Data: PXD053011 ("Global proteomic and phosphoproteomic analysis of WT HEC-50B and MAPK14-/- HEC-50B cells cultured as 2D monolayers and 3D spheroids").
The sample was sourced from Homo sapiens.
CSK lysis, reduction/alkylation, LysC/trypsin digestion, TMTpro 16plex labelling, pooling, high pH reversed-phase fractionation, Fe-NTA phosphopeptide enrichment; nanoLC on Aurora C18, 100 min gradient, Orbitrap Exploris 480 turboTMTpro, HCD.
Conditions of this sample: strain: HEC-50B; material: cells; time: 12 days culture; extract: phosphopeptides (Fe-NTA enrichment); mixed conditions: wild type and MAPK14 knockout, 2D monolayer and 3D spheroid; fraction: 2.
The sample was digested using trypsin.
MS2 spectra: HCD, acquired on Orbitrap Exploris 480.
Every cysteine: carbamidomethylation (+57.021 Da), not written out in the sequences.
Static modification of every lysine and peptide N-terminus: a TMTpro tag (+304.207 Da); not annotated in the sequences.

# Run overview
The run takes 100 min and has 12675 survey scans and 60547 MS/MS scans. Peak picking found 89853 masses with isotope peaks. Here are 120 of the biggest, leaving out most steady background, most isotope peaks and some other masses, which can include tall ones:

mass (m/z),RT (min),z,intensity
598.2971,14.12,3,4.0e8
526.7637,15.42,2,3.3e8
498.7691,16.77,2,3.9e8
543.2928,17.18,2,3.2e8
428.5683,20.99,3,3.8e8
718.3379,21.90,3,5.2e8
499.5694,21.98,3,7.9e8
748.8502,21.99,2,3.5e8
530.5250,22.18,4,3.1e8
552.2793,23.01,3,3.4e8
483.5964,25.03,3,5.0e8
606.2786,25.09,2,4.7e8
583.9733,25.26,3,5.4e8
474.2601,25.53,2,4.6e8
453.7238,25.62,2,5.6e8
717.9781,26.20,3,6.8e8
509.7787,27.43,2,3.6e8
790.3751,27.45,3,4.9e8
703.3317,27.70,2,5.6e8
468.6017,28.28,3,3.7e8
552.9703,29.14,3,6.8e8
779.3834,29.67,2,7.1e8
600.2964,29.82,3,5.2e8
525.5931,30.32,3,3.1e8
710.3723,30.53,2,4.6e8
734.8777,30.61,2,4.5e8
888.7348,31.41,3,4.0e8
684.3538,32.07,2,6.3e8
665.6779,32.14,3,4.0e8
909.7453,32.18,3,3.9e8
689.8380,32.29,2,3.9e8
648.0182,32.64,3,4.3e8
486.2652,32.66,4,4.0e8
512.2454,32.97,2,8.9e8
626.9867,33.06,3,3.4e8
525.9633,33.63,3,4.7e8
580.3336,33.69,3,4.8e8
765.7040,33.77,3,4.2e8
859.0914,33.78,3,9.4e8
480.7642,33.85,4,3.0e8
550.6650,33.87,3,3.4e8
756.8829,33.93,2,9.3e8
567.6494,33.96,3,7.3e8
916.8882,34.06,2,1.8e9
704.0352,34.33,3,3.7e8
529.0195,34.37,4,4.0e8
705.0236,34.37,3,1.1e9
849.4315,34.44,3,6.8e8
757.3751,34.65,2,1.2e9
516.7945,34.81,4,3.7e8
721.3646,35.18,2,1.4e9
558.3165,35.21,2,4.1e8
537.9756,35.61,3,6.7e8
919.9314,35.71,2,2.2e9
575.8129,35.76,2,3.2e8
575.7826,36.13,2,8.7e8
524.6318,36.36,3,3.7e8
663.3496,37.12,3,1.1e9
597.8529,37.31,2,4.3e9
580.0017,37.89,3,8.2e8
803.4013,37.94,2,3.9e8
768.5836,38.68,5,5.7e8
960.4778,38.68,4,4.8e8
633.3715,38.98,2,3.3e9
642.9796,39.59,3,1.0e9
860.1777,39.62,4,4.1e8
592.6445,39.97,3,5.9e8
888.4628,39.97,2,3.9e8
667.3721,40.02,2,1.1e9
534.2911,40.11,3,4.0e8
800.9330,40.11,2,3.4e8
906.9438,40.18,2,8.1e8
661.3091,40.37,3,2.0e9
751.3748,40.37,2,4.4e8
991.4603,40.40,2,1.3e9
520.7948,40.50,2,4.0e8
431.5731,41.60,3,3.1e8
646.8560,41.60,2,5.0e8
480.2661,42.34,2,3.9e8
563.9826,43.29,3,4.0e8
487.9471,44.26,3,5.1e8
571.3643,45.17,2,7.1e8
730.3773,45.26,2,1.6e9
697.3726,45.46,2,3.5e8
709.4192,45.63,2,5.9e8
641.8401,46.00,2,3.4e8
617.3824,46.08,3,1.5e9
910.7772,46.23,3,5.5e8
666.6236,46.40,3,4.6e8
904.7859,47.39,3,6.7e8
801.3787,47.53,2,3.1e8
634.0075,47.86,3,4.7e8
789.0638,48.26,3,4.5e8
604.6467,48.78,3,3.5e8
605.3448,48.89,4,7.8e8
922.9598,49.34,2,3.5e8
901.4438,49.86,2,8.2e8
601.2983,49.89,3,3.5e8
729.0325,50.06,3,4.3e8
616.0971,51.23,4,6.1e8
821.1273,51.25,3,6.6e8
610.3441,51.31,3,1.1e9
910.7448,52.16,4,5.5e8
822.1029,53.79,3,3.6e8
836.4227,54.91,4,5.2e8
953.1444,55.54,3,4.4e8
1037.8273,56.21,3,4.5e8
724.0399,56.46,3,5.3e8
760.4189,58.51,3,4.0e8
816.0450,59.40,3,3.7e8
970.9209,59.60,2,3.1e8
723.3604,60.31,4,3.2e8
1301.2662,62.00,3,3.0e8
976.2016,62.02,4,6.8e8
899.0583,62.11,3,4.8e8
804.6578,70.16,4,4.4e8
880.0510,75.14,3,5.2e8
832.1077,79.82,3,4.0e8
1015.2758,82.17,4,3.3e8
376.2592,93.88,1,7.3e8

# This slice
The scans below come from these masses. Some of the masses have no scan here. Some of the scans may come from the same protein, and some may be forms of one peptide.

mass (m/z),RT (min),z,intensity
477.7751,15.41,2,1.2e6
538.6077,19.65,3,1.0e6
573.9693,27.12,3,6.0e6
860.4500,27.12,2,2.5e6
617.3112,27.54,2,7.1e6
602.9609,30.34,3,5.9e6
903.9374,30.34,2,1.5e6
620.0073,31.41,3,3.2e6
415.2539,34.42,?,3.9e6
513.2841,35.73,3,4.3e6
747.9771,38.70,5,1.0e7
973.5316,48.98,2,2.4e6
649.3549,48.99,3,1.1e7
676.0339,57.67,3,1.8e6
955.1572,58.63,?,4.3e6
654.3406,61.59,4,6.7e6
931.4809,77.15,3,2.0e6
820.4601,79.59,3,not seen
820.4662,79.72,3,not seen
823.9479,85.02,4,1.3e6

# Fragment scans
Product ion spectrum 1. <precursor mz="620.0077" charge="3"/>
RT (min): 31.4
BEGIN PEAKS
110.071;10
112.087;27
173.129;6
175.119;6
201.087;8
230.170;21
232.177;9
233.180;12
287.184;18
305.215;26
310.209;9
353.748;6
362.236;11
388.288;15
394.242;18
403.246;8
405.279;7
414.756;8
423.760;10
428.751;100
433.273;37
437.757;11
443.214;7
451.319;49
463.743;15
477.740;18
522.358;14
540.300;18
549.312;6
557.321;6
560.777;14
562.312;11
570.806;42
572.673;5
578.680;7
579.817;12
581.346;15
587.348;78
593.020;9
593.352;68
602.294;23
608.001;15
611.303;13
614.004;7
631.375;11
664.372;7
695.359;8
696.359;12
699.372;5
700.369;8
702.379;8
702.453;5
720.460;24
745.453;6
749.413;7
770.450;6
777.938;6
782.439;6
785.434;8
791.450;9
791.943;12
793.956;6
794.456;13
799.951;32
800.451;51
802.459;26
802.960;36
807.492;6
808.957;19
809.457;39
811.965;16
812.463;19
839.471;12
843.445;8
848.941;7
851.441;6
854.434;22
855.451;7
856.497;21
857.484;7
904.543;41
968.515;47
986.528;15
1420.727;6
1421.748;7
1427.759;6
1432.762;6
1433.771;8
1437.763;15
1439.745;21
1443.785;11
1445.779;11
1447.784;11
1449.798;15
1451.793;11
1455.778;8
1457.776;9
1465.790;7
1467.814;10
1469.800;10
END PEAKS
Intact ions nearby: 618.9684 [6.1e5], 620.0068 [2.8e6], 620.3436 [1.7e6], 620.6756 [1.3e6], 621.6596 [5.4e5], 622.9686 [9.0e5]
Best hit: GAPTRS[Phospho]PSTPAK (99%)
Protein: Myb-binding protein 1A (MYBBP1A, Q9BQG0)
Peaks accounted for:
428.751 → b6-H3PO4(2+)
587.348 → prec-H3PO4(3+)
451.319 → y1
904.543 → y6
433.273 → b2
112.087 → imm. R-NH3
305.215 → tag ion
720.460 → y4
856.497 → b6-H3PO4
477.740 → b6(2+)
394.242 → b5(2+)
560.777 → b8-H2O(2+)
522.358 → y2
611.303 → b9-H2O(2+)
362.236 → b1
631.375 → b4
310.209 → y3(2+)
405.279 → a2
614.004 → prec-H2O(3+)
770.450 → b5-NH3
807.492 → y5
702.453 → y4-H2O

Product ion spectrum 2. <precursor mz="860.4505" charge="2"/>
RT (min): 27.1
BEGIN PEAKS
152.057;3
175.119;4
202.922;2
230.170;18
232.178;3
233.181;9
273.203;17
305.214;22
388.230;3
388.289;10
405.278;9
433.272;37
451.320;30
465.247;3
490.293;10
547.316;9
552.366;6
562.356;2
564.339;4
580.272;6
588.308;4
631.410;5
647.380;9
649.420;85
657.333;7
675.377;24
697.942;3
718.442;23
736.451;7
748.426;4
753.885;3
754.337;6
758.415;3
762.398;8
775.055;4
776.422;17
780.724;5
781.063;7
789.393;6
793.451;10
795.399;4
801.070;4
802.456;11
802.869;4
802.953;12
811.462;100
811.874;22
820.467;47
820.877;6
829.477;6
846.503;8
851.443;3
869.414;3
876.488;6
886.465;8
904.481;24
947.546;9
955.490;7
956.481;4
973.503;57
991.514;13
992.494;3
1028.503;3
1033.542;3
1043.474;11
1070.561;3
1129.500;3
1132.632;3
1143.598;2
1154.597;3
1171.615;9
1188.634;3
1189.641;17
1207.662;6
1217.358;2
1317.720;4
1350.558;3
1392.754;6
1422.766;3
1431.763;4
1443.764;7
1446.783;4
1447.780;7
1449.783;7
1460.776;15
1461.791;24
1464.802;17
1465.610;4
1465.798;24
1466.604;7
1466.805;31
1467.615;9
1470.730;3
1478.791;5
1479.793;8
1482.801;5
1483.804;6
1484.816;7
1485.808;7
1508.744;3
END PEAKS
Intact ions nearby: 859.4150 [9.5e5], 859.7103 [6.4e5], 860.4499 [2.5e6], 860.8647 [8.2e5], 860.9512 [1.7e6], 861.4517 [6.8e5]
Best hit: QGGQTQS[Phospho]PTK (99%)
Protein: Adenylyl cyclase-associated protein 2 (CAP2, P40123)
Peaks accounted for:
811.462 → prec-H3PO4(2+)
649.420 → y3
973.503 → b7-H3PO4
433.272 → b1
451.320 → y1
904.481 → b6
675.377 → b4
718.442 → y4-H3PO4
305.214 → tag ion
776.422 → b5
1189.641 → y9-H3PO4
490.293 → b2
947.546 → y6-H3PO4
405.278 → a1
547.316 → b3
647.380 → a4
846.503 → y5-H3PO4
886.465 → b6-H2O
876.488 → a6
552.366 → y2
631.410 → y3-H2O
748.426 → a5
1132.632 → y8-H3PO4
1070.561 → b8-H3PO4
851.443 → prec-H2O(2+)
1028.503 → y6-NH3
758.415 → b5-H2O

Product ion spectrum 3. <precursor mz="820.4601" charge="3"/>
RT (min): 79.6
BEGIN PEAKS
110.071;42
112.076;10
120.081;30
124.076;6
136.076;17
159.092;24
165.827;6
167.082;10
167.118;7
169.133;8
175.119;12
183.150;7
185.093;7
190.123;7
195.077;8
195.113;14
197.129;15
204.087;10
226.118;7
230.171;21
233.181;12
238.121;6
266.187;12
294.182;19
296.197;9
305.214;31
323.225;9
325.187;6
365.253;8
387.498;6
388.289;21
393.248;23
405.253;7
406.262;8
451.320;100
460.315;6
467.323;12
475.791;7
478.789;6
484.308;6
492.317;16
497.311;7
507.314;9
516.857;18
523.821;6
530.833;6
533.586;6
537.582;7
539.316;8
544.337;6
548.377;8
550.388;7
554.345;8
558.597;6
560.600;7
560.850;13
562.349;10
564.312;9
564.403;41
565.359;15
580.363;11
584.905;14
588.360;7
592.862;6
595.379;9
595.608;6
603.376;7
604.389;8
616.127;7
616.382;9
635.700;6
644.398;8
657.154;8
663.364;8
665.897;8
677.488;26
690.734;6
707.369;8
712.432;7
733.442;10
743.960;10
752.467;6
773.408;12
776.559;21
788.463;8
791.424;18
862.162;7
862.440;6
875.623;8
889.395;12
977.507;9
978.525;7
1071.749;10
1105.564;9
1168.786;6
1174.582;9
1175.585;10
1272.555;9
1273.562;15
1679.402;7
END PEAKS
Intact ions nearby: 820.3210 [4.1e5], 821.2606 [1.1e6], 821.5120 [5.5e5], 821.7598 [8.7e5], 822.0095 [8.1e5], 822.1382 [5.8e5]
Best hit: TTS[Phospho]SQWQSPPVVVILK isolated at M+1 (55%) or TTSS[Phospho]QWQSPPVVVILK isolated at M+1 (40%)
The doubt is over which residue is modified.
Protein: Origin recognition complex subunit 3 (ORC3, Q9UBD5)
Peaks accounted for (first sequence):
451.320 → y1
564.403 → y2
305.214 → tag ion
677.488 → y3
159.092 → imm. W
393.248 → int PPVV
776.559 → y4
294.182 → int PPV
791.424 → b5-H3PO4
492.317 → int PPVVV
1273.562 → b8-H2O isotope
584.905 → y8(2+)
889.395 → b5
1071.749 → y7
296.197 → int PVV
977.507 → b6-H3PO4
507.314 → b2
1105.564 → b7-H3PO4
1272.555 → b8-H2O
406.262 → b1
663.364 → b4-H3PO4
875.623 → y5
1168.786 → y8

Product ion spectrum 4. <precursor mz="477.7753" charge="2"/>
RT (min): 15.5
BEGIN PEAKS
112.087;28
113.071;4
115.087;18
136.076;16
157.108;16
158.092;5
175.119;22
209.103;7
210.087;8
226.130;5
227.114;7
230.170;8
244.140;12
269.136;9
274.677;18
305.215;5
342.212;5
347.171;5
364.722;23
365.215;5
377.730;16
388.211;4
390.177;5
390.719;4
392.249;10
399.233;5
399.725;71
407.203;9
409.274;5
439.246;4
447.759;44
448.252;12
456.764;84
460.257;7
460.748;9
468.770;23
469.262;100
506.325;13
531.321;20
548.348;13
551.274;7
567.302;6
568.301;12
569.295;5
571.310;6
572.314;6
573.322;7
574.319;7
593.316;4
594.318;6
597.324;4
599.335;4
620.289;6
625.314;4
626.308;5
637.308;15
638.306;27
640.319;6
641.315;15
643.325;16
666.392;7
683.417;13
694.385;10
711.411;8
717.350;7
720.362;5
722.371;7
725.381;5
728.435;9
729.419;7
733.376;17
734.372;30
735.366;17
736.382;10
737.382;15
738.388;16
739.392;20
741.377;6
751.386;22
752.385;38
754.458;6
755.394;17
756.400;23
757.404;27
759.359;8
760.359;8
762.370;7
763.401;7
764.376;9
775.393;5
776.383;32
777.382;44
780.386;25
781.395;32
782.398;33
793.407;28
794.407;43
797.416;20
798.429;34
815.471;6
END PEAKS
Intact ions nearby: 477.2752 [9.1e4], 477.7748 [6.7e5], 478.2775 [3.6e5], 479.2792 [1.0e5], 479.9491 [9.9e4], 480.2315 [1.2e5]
Best hit: unknown

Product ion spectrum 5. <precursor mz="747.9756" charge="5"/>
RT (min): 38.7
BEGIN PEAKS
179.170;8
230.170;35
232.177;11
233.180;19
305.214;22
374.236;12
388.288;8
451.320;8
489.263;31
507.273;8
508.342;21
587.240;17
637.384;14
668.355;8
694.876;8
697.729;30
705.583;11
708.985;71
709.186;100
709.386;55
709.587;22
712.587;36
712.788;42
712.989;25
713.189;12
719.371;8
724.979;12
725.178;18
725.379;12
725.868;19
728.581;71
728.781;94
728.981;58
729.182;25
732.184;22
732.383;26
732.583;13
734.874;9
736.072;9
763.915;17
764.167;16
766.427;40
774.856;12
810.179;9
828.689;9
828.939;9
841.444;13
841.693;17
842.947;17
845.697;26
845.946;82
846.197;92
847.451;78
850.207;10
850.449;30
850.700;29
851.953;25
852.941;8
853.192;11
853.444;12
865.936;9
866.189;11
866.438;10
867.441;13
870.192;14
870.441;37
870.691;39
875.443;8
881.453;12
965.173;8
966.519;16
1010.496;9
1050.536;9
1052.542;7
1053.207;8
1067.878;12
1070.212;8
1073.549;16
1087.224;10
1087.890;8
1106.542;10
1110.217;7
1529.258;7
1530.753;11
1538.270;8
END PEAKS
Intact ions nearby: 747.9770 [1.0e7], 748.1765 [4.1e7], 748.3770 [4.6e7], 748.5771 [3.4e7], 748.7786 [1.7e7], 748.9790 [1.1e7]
Best hit: unidentified

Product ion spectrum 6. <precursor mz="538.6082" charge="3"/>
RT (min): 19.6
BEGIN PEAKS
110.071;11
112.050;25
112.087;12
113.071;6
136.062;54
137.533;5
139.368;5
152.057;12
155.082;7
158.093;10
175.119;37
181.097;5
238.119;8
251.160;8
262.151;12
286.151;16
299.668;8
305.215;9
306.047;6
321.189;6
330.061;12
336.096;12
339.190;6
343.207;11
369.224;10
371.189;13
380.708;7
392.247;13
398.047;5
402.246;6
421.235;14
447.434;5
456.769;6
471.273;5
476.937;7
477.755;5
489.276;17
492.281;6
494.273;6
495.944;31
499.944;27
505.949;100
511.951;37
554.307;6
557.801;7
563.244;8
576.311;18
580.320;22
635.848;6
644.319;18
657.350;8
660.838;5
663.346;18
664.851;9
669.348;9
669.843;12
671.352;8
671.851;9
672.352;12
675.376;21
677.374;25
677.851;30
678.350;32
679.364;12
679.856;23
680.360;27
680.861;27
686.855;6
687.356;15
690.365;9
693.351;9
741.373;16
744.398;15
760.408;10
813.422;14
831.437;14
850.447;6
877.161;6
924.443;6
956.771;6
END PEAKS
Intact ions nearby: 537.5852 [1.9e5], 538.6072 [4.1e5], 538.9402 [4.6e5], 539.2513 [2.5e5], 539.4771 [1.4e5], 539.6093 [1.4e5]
Best hit: SHRSS[Phospho]VSSVGAR (90%) or SHRS[Phospho]SVSSVGAR (10%)
The doubt is over which residue is modified.
Protein: FERM domain-containing protein 8 (FRMD8, Q9BZ67) (or a close relative)
Peaks accounted for (first sequence):
505.949 → prec-H3PO4(3+)
175.119 → y1
675.376 → y7
576.311 → y6
489.276 → y5
286.151 → y3-NH3
744.398 → y8-H3PO4
831.437 → y9-H3PO4
421.235 → b5-H3PO4(2+)
392.247 → b1
112.087 → imm. R-NH3
343.207 → b3(2+)
110.071 → imm. H
158.093 → y1-NH3
305.215 → tag ion
557.801 → b8-H3PO4(2+)
494.273 → y10-H3PO4(2+)
402.246 → y4
635.848 → b10-H3PO4(2+)
471.273 → y5-H2O

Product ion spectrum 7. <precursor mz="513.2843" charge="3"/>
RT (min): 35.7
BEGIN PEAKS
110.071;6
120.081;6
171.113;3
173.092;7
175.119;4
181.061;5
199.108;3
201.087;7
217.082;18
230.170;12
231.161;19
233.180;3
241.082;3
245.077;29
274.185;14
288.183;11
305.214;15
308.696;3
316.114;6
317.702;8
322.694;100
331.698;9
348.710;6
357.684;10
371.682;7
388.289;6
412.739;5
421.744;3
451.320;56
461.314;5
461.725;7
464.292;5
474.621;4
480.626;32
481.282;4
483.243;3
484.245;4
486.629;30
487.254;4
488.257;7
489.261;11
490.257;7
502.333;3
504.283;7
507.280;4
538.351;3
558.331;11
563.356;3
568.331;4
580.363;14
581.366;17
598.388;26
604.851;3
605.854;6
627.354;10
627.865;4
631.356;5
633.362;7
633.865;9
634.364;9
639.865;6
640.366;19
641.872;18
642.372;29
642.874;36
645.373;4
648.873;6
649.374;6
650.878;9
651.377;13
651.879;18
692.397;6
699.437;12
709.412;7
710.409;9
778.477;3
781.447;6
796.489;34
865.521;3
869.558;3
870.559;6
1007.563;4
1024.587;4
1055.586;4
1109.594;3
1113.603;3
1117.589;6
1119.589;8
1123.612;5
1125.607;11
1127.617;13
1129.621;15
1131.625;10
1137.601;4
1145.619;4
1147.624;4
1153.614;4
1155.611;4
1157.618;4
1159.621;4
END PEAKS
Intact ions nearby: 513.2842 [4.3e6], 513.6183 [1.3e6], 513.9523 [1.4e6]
Best hit: RNS[Phospho]PTFK (99%)
Protein: Tumor protein D53 (TPD52L1, Q16890) (or a close relative)
Peaks accounted for:
322.694 → b3-H3PO4(2+)
451.320 → y1
796.489 → y4
480.626 → prec-H3PO4(3+)
598.388 → y2
231.161 → b1(2+)
581.366 → y2-NH3
305.214 → tag ion
699.437 → y3
288.183 → b2(2+)
558.331 → b2-NH3
371.682 → b3(2+)
461.725 → b5-H2O(2+)
120.081 → imm. F
461.314 → b1
507.280 → prec-H2O(3+)
421.744 → b5-H3PO4(2+)
778.477 → y4-H2O

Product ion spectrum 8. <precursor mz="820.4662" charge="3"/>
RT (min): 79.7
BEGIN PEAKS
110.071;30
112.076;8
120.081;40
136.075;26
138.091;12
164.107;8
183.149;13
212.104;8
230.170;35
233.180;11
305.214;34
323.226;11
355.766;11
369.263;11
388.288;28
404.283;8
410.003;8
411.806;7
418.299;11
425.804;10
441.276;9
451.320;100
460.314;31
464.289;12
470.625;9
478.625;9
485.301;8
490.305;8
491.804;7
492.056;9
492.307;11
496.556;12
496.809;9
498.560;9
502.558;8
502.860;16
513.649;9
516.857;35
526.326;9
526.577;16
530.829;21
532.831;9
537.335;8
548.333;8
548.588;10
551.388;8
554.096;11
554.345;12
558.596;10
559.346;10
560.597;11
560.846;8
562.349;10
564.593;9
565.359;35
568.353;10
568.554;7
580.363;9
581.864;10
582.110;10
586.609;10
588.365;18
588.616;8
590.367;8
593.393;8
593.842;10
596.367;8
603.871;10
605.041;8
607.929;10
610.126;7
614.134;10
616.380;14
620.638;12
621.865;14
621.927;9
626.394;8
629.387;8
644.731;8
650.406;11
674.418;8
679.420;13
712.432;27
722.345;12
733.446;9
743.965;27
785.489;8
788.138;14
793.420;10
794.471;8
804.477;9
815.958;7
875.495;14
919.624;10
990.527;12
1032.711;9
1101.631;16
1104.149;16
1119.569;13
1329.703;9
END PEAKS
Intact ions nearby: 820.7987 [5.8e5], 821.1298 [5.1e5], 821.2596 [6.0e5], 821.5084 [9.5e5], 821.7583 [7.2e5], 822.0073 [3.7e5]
Best hit: KIS[Phospho]LPIEDYFNK (99%)
Protein: Origin recognition complex subunit 3 (ORC3, Q9UBD5)
Peaks accounted for:
451.320 → y1
120.081 → imm. F
516.857 → b4-H3PO4(2+)
565.359 → y2
305.214 → tag ion
460.314 → b3-H3PO4(2+)
743.965 → b8-H3PO4(2+)
712.432 → y3
136.075 → imm. Y
875.495 → y4
1119.569 → y6
990.527 → y5
369.263 → b1(2+)
919.624 → b3-H3PO4
425.804 → b2(2+)
1032.711 → b4-H3PO4
1329.703 → y8
621.927 → b6-H3PO4(2+)
548.333 → y2-NH3

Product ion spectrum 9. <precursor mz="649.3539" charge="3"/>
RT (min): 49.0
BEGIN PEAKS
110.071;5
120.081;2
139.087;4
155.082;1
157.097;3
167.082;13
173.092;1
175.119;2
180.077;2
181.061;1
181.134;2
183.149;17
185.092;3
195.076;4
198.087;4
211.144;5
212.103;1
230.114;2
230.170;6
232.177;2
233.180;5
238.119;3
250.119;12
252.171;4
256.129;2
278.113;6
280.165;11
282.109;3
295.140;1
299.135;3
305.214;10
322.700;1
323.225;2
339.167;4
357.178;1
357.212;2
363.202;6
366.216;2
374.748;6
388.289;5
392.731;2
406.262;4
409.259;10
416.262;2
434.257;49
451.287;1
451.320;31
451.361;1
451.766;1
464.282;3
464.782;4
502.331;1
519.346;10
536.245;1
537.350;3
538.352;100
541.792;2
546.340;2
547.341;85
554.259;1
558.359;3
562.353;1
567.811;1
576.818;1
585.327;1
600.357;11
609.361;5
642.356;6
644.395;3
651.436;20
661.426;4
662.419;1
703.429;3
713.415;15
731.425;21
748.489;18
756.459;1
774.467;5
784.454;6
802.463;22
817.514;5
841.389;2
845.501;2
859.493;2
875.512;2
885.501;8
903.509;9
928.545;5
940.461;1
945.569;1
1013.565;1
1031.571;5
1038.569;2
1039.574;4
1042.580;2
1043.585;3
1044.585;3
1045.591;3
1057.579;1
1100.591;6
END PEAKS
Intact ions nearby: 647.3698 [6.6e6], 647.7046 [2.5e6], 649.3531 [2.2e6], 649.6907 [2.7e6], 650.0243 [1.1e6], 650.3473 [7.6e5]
Best hit: EIPSATQS[Phospho]PISK (99%)
Protein: Myb-binding protein 1A (MYBBP1A, Q9BQG0)
Peaks accounted for:
538.352 → y2
547.341 → b2
434.257 → b1
451.320 → y1
802.463 → b5
731.425 → b4
651.436 → y3
748.489 → y4
183.149 → int IP-CO
713.415 → b4-H2O
167.082 → int PS-H2O
409.259 → y5-H3PO4(2+)
519.346 → a2
305.214 → tag ion
903.509 → b6
885.501 → b6-H2O
1100.591 → b8-H3PO4
784.454 → b5-H2O
374.748 → y4(2+)
774.467 → a5
211.144 → int IP
1031.571 → b7
817.514 → y5-H3PO4
406.262 → a1
703.429 → a4
157.097 → int PS-CO
238.119 → int PSA-H2O
185.092 → int PS
644.395 → b3
230.114 → int TQ
875.512 → a6
256.129 → int PSA
155.082 → int AT-H2O
945.569 → y6-H3PO4
1013.565 → b7-H2O
173.092 → int AT
212.103 → int TQ-H2O
357.178 → int PSAT

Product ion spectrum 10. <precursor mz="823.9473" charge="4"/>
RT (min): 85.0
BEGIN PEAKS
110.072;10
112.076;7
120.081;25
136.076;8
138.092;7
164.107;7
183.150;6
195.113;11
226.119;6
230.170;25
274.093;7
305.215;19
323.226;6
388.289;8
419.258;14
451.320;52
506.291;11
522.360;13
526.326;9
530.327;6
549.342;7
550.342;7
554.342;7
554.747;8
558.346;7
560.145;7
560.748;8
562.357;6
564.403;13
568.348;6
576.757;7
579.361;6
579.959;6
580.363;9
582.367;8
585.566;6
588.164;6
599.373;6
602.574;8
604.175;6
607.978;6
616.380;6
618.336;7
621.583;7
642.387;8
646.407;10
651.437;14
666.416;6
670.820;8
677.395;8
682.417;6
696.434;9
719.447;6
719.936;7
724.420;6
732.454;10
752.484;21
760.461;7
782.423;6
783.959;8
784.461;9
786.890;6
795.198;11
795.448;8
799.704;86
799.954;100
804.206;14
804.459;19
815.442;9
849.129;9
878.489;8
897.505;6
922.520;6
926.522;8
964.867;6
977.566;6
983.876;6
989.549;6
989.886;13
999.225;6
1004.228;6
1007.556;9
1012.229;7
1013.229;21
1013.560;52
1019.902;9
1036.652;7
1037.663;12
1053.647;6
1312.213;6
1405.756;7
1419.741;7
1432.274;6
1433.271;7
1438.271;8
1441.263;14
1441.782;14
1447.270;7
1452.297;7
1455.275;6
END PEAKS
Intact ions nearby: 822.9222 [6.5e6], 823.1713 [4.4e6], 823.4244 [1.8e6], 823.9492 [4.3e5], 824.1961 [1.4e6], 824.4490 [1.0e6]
Best hit: NSPTFKS[Phospho]FEERVETTVTSLK (55%) or NSPT[Phospho]FKSFEERVETTVTSLK (20%) or NS[Phospho]PTFKSFEERVETTVTSLK (15%)
The doubt is over which residue is modified.
Protein: Tumor protein D53 (TPD52L1, Q16890)
Peaks accounted for (first sequence):
451.320 → y1
120.081 → imm. F
752.484 → y4
305.215 → tag ion
651.437 → y3
419.258 → b1
564.403 → y2
506.291 → b2
784.461 → y11(2+) isotope
783.959 → y11(2+)
642.387 → b6(2+)
1053.647 → y7

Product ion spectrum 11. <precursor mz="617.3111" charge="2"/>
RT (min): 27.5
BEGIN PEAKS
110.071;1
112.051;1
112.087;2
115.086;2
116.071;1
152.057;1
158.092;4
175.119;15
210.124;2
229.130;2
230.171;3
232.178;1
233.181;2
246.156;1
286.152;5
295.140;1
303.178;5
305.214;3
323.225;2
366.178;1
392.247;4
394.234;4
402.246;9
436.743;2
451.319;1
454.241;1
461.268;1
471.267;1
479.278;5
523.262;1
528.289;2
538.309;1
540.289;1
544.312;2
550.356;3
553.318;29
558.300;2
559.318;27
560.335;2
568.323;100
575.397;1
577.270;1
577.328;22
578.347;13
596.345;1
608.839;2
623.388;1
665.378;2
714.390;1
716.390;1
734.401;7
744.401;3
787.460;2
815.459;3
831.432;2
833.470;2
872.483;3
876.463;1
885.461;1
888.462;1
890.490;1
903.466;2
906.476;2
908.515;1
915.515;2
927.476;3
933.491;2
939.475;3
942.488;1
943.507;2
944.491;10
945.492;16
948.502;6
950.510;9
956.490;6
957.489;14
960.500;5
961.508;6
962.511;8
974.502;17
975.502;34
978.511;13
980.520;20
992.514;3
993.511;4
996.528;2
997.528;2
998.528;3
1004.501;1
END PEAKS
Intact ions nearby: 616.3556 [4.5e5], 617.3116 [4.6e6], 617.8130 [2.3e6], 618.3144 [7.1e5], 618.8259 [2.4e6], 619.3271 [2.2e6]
Compared with scan 6, the neutral mass is about 380.20 Da lighter. The peaks in common include that scan's b1, y1 and y4.
Best hit: SSVSS[Phospho]VGAR (98%)
Protein: FERM domain-containing protein 8 (FRMD8, Q9BZ67) (or a close relative)
Peaks accounted for:
568.323 → prec-H3PO4(2+)
175.119 → y1
578.347 → b3
402.246 → y4
734.401 → b5-H3PO4
479.278 → b2
286.152 → y3-NH3
303.178 → y3
158.092 → y1-NH3
392.247 → b1
305.214 → tag ion
744.401 → y8-H3PO4
550.356 → a3
560.335 → b3-H2O
665.378 → b4
112.087 → imm. R-NH3
558.300 → y6-H3PO4
229.130 → y2-NH3
833.470 → b6-H3PO4
471.267 → y5-H3PO4
461.268 → b2-H2O
890.490 → b7-H3PO4
246.156 → y2

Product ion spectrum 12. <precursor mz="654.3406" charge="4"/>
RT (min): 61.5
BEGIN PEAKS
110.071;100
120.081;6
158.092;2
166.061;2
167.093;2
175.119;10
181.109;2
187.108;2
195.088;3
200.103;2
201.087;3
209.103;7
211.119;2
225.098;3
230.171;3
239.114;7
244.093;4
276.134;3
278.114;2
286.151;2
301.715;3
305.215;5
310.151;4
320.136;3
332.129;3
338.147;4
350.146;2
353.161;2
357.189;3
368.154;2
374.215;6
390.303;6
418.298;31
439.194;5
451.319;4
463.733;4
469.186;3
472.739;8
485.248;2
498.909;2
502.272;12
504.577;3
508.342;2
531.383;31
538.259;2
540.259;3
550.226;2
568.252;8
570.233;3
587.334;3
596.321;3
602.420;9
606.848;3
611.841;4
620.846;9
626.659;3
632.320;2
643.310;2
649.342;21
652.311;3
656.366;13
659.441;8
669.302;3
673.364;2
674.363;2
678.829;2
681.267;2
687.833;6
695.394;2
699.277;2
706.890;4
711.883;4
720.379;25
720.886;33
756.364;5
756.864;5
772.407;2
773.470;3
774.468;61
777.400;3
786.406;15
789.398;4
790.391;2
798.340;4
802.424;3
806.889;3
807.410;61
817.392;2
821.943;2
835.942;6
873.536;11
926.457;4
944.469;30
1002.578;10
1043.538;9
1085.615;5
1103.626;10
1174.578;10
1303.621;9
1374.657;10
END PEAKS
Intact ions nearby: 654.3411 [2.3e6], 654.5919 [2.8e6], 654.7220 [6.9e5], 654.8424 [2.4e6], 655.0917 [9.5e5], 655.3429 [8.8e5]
Best hit: ILAGDVETHAEMVHSAFQAQR (99%)
Protein: Adenylyl cyclase-associated protein 2 (CAP2, P40123)
Peaks accounted for:
110.071 → imm. H
807.410 → y7
774.468 → b5
720.886 → b11(2+)
531.383 → b2
418.298 → b1
944.469 → y8
720.379 → y6
649.342 → y5
786.406 → b12(2+)
656.366 → b10(2+)
502.272 → y4
873.536 → b6
1002.578 → b7
175.119 → y1
1374.657 → y12
1174.578 → y10
1103.626 → b8
602.420 → b3
620.846 → b9(2+)
1303.621 → y11
1043.538 → y9
659.441 → b4
472.739 → y8(2+)
239.114 → int TH
209.103 → int HA
390.303 → a1
374.215 → y3
120.081 → imm. F
835.942 → b13(2+)
687.833 → y12(2+)
1085.615 → b8-H2O
439.194 → int ETHA
756.864 → y13(2+) isotope
305.215 → tag ion
756.364 → y13(2+)
463.733 → y8-H2O(2+)
611.841 → b9-H2O(2+)
926.457 → y8-H2O
244.093 → int AGD
711.883 → b11-H2O(2+)
310.151 → int THA
338.147 → int HAE
789.398 → y7-H2O
469.186 → int HAEM
777.400 → b12-H2O(2+)
201.087 → int AE
332.129 → int AEM
225.098 → int HS
320.136 → int HAE-H2O
276.134 → int FQ
652.311 → y11(2+)
806.889 → y14(2+)
357.189 → y3-NH3
504.577 → y13(3+)
350.146 → int ETH-H2O
368.154 → int ETH
211.119 → int TH-CO
181.109 → int HA-CO
643.310 → y11-H2O(2+)
286.151 → y2-NH3
200.103 → int QA
158.092 → y1-NH3
678.829 → y12-H2O(2+)
485.248 → y4-NH3
538.259 → y14(3+)
790.391 → y7-NH3

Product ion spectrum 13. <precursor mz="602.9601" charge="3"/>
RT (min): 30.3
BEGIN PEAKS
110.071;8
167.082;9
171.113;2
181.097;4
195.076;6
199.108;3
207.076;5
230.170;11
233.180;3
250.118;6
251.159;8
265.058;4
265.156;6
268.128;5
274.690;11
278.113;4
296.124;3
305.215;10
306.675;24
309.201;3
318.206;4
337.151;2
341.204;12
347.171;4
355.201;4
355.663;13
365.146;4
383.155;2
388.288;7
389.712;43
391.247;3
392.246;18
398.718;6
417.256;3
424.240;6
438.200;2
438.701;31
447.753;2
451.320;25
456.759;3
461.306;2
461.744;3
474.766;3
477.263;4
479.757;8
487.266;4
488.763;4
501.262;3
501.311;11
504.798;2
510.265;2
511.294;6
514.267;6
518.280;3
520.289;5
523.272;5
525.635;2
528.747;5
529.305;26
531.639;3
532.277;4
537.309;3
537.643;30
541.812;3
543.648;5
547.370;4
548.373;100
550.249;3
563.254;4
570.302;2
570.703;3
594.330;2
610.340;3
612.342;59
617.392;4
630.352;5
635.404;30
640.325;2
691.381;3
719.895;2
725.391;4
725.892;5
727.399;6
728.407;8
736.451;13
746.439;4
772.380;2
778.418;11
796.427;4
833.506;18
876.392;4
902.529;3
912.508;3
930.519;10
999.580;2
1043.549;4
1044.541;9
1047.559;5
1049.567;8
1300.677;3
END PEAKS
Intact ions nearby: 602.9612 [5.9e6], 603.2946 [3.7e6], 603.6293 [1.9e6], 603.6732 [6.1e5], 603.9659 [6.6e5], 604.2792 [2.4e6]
Best hit: SHT[Phospho]PS[Phospho]PTSPK (99%)
Protein: Adenylyl cyclase-associated protein 2 (CAP2, P40123)
Peaks accounted for:
548.373 → y2
612.342 → b3-H3PO4
438.701 → b5-H3PO4(2+)
635.404 → y3
529.305 → b2
451.320 → y1
306.675 → b3-H3PO4(2+)
833.506 → y5
392.246 → b1
736.451 → y4
355.663 → b3(2+)
274.690 → y2(2+)
501.311 → a2
305.215 → tag ion
110.071 → imm. H
265.156 → b2(2+)
511.294 → b2-H2O
617.392 → y3-H2O
876.392 → b5-H3PO4
181.097 → int PT-H2O
318.206 → y3(2+)
355.201 → b4-H3PO4(2+)
265.058 → int PS[Phospho]
199.108 → int PT
417.256 → y5(2+)
902.529 → y6-H3PO4
309.201 → y3-H2O(2+)
171.113 → int PT-CO
999.580 → y7-H3PO4
570.302 → prec-H3PO4(3+)

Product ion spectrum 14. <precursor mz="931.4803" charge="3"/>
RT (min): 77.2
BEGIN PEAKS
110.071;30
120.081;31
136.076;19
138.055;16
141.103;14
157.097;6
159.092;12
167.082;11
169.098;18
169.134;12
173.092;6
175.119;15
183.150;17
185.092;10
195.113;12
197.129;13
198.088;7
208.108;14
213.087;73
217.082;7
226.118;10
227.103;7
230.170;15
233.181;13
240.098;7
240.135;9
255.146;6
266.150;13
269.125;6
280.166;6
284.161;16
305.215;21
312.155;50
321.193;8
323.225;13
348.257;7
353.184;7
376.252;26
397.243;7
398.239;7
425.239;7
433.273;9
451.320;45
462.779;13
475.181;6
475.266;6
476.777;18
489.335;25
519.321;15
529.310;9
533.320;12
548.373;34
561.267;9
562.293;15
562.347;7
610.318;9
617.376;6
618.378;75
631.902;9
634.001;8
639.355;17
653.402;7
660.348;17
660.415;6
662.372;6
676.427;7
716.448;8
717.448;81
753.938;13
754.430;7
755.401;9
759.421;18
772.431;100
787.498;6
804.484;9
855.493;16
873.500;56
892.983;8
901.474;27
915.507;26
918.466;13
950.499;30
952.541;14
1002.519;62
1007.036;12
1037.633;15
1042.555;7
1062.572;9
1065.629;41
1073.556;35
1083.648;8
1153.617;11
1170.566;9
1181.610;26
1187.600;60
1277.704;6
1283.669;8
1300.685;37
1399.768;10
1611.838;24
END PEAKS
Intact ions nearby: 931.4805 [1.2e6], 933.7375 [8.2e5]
Best hit: AIEVSS[Phospho]PLPDVLNATEPLSTAQR (85%)
Protein: HMG domain-containing protein 3 (HMGXB3, Q12766)
Peaks accounted for:
772.431 → y7
717.448 → b4
618.378 → b3
213.087 → int PD
1002.519 → y9
1187.600 → y11
873.500 → b6-H3PO4
312.155 → int PDV
1300.685 → y12
1073.556 → y10
901.474 → y8
1181.610 → b8
376.252 → b1
489.335 → b2
1611.838 → y15
305.215 → tag ion
175.119 → y1
562.293 → y5
1153.617 → a8
185.092 → int PD-CO
1399.768 → y13
1170.566 → y11-NH3
755.401 → y7-NH3
804.484 → b5
610.318 → int PDVLNA
1083.648 → b8-H3PO4
1283.669 → y12-NH3
425.239 → int LPDV
348.257 → a1
398.239 → int VLNA
227.103 → int EP
754.430 → y7-H2O
173.092 → int AT
475.266 → y4

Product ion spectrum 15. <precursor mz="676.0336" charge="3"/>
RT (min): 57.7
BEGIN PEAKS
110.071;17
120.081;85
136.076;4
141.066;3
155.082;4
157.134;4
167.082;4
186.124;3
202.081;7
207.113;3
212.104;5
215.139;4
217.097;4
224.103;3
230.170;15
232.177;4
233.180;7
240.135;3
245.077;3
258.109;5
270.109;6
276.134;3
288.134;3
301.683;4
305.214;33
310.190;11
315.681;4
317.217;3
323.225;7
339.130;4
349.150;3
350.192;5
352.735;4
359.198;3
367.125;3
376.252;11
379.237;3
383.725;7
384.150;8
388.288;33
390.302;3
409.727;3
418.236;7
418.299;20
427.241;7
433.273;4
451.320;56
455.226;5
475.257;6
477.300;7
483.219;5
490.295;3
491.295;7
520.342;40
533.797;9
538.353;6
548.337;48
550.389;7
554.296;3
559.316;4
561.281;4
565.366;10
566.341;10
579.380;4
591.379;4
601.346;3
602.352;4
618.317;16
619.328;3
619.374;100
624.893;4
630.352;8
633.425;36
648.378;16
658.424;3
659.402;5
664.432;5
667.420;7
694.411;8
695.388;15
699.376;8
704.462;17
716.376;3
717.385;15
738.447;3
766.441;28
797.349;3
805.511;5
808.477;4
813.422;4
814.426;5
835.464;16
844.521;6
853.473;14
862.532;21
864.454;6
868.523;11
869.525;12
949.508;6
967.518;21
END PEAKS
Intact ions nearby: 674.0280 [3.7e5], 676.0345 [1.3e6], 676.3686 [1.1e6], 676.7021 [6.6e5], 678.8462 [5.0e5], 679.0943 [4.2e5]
Best hit: ATAAFSNVGTAIS[Phospho]K (99%)
Protein: Tumor protein D53 (TPD52L1, Q16890)
Peaks accounted for:
619.374 → b4
120.081 → imm. F
451.320 → y1
548.337 → b3
520.342 → a3
633.425 → y3-H3PO4
305.214 → tag ion
766.441 → b5
862.532 → y6-H3PO4
967.518 → b7
704.462 → y4-H3PO4
835.464 → b6-H2O
618.317 → y2
853.473 → b6
376.252 → b1
202.081 → int SN
477.300 → b2
949.508 → b7-H2O
805.511 → y5-H3PO4
591.379 → a4
352.735 → y4-H3PO4(2+)
738.447 → a5
317.217 → y3-H3PO4(2+)
349.150 → int FSN

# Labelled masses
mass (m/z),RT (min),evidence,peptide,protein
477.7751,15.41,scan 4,no label,-
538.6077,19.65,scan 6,SHRSS[Phospho]VSSVGAR (site uncertain),FRMD8 (or a close relative)
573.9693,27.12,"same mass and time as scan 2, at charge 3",QGGQTQS[Phospho]PTK,CAP2
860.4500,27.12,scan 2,QGGQTQS[Phospho]PTK,CAP2
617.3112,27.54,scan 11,SSVSS[Phospho]VGAR,FRMD8 (or a close relative)
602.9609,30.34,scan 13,SHT[Phospho]PS[Phospho]PTSPK,CAP2
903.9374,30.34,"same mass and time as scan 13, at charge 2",SHT[Phospho]PS[Phospho]PTSPK,CAP2
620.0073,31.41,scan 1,GAPTRS[Phospho]PSTPAK,MYBBP1A
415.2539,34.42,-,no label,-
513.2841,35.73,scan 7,RNS[Phospho]PTFK,TPD52L1 (or a close relative)
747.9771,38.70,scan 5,no label,-
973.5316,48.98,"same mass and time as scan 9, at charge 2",EIPSATQS[Phospho]PISK,MYBBP1A
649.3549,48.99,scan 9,EIPSATQS[Phospho]PISK,MYBBP1A
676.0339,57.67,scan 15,ATAAFSNVGTAIS[Phospho]K,TPD52L1
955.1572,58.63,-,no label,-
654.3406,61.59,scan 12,ILAGDVETHAEMVHSAFQAQR,CAP2
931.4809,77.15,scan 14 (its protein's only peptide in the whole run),AIEVSS[Phospho]PLPDVLNATEPLSTAQR,HMGXB3 (rests on one peptide)
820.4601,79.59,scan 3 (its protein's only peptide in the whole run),TTS[Phospho]SQWQSPPVVVILK isolated at M+1 (site uncertain),ORC3 (rests on one peptide)
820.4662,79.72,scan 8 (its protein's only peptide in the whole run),KIS[Phospho]LPIEDYFNK,ORC3 (rests on one peptide)
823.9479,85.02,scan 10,NSPTFKS[Phospho]FEERVETTVTSLK (site uncertain),TPD52L1

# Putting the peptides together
- Scans 1 and 9: 2 peptides of Myb-binding protein 1A (MYBBP1A, Q9BQG0). These scans cover residues 1156-1167 and 1236-1247 of its 1328 residues.
- Scans 2, 12 and 13: 3 peptides of Adenylyl cyclase-associated protein 2 (CAP2, P40123). These scans cover residues 66-86 and 295-314 of its 477 residues.
- Scans 3 and 8: 2 peptides of Origin recognition complex subunit 3 (ORC3, Q9UBD5). These scans cover residues 21-32 and 205-220 of its 711 residues.
- Scans 6 and 11: 2 peptides of FERM domain-containing protein 8 (FRMD8, Q9BZ67). These scans cover residues 17-28 of its 464 residues. Each could also come from a close relative.
- Scans 7, 10 and 15: 3 peptides of Tumor protein D53 (TPD52L1, Q16890). These scans cover residues 110-123 and 142-162 of its 204 residues. 1 of the peptides could also come from a close relative.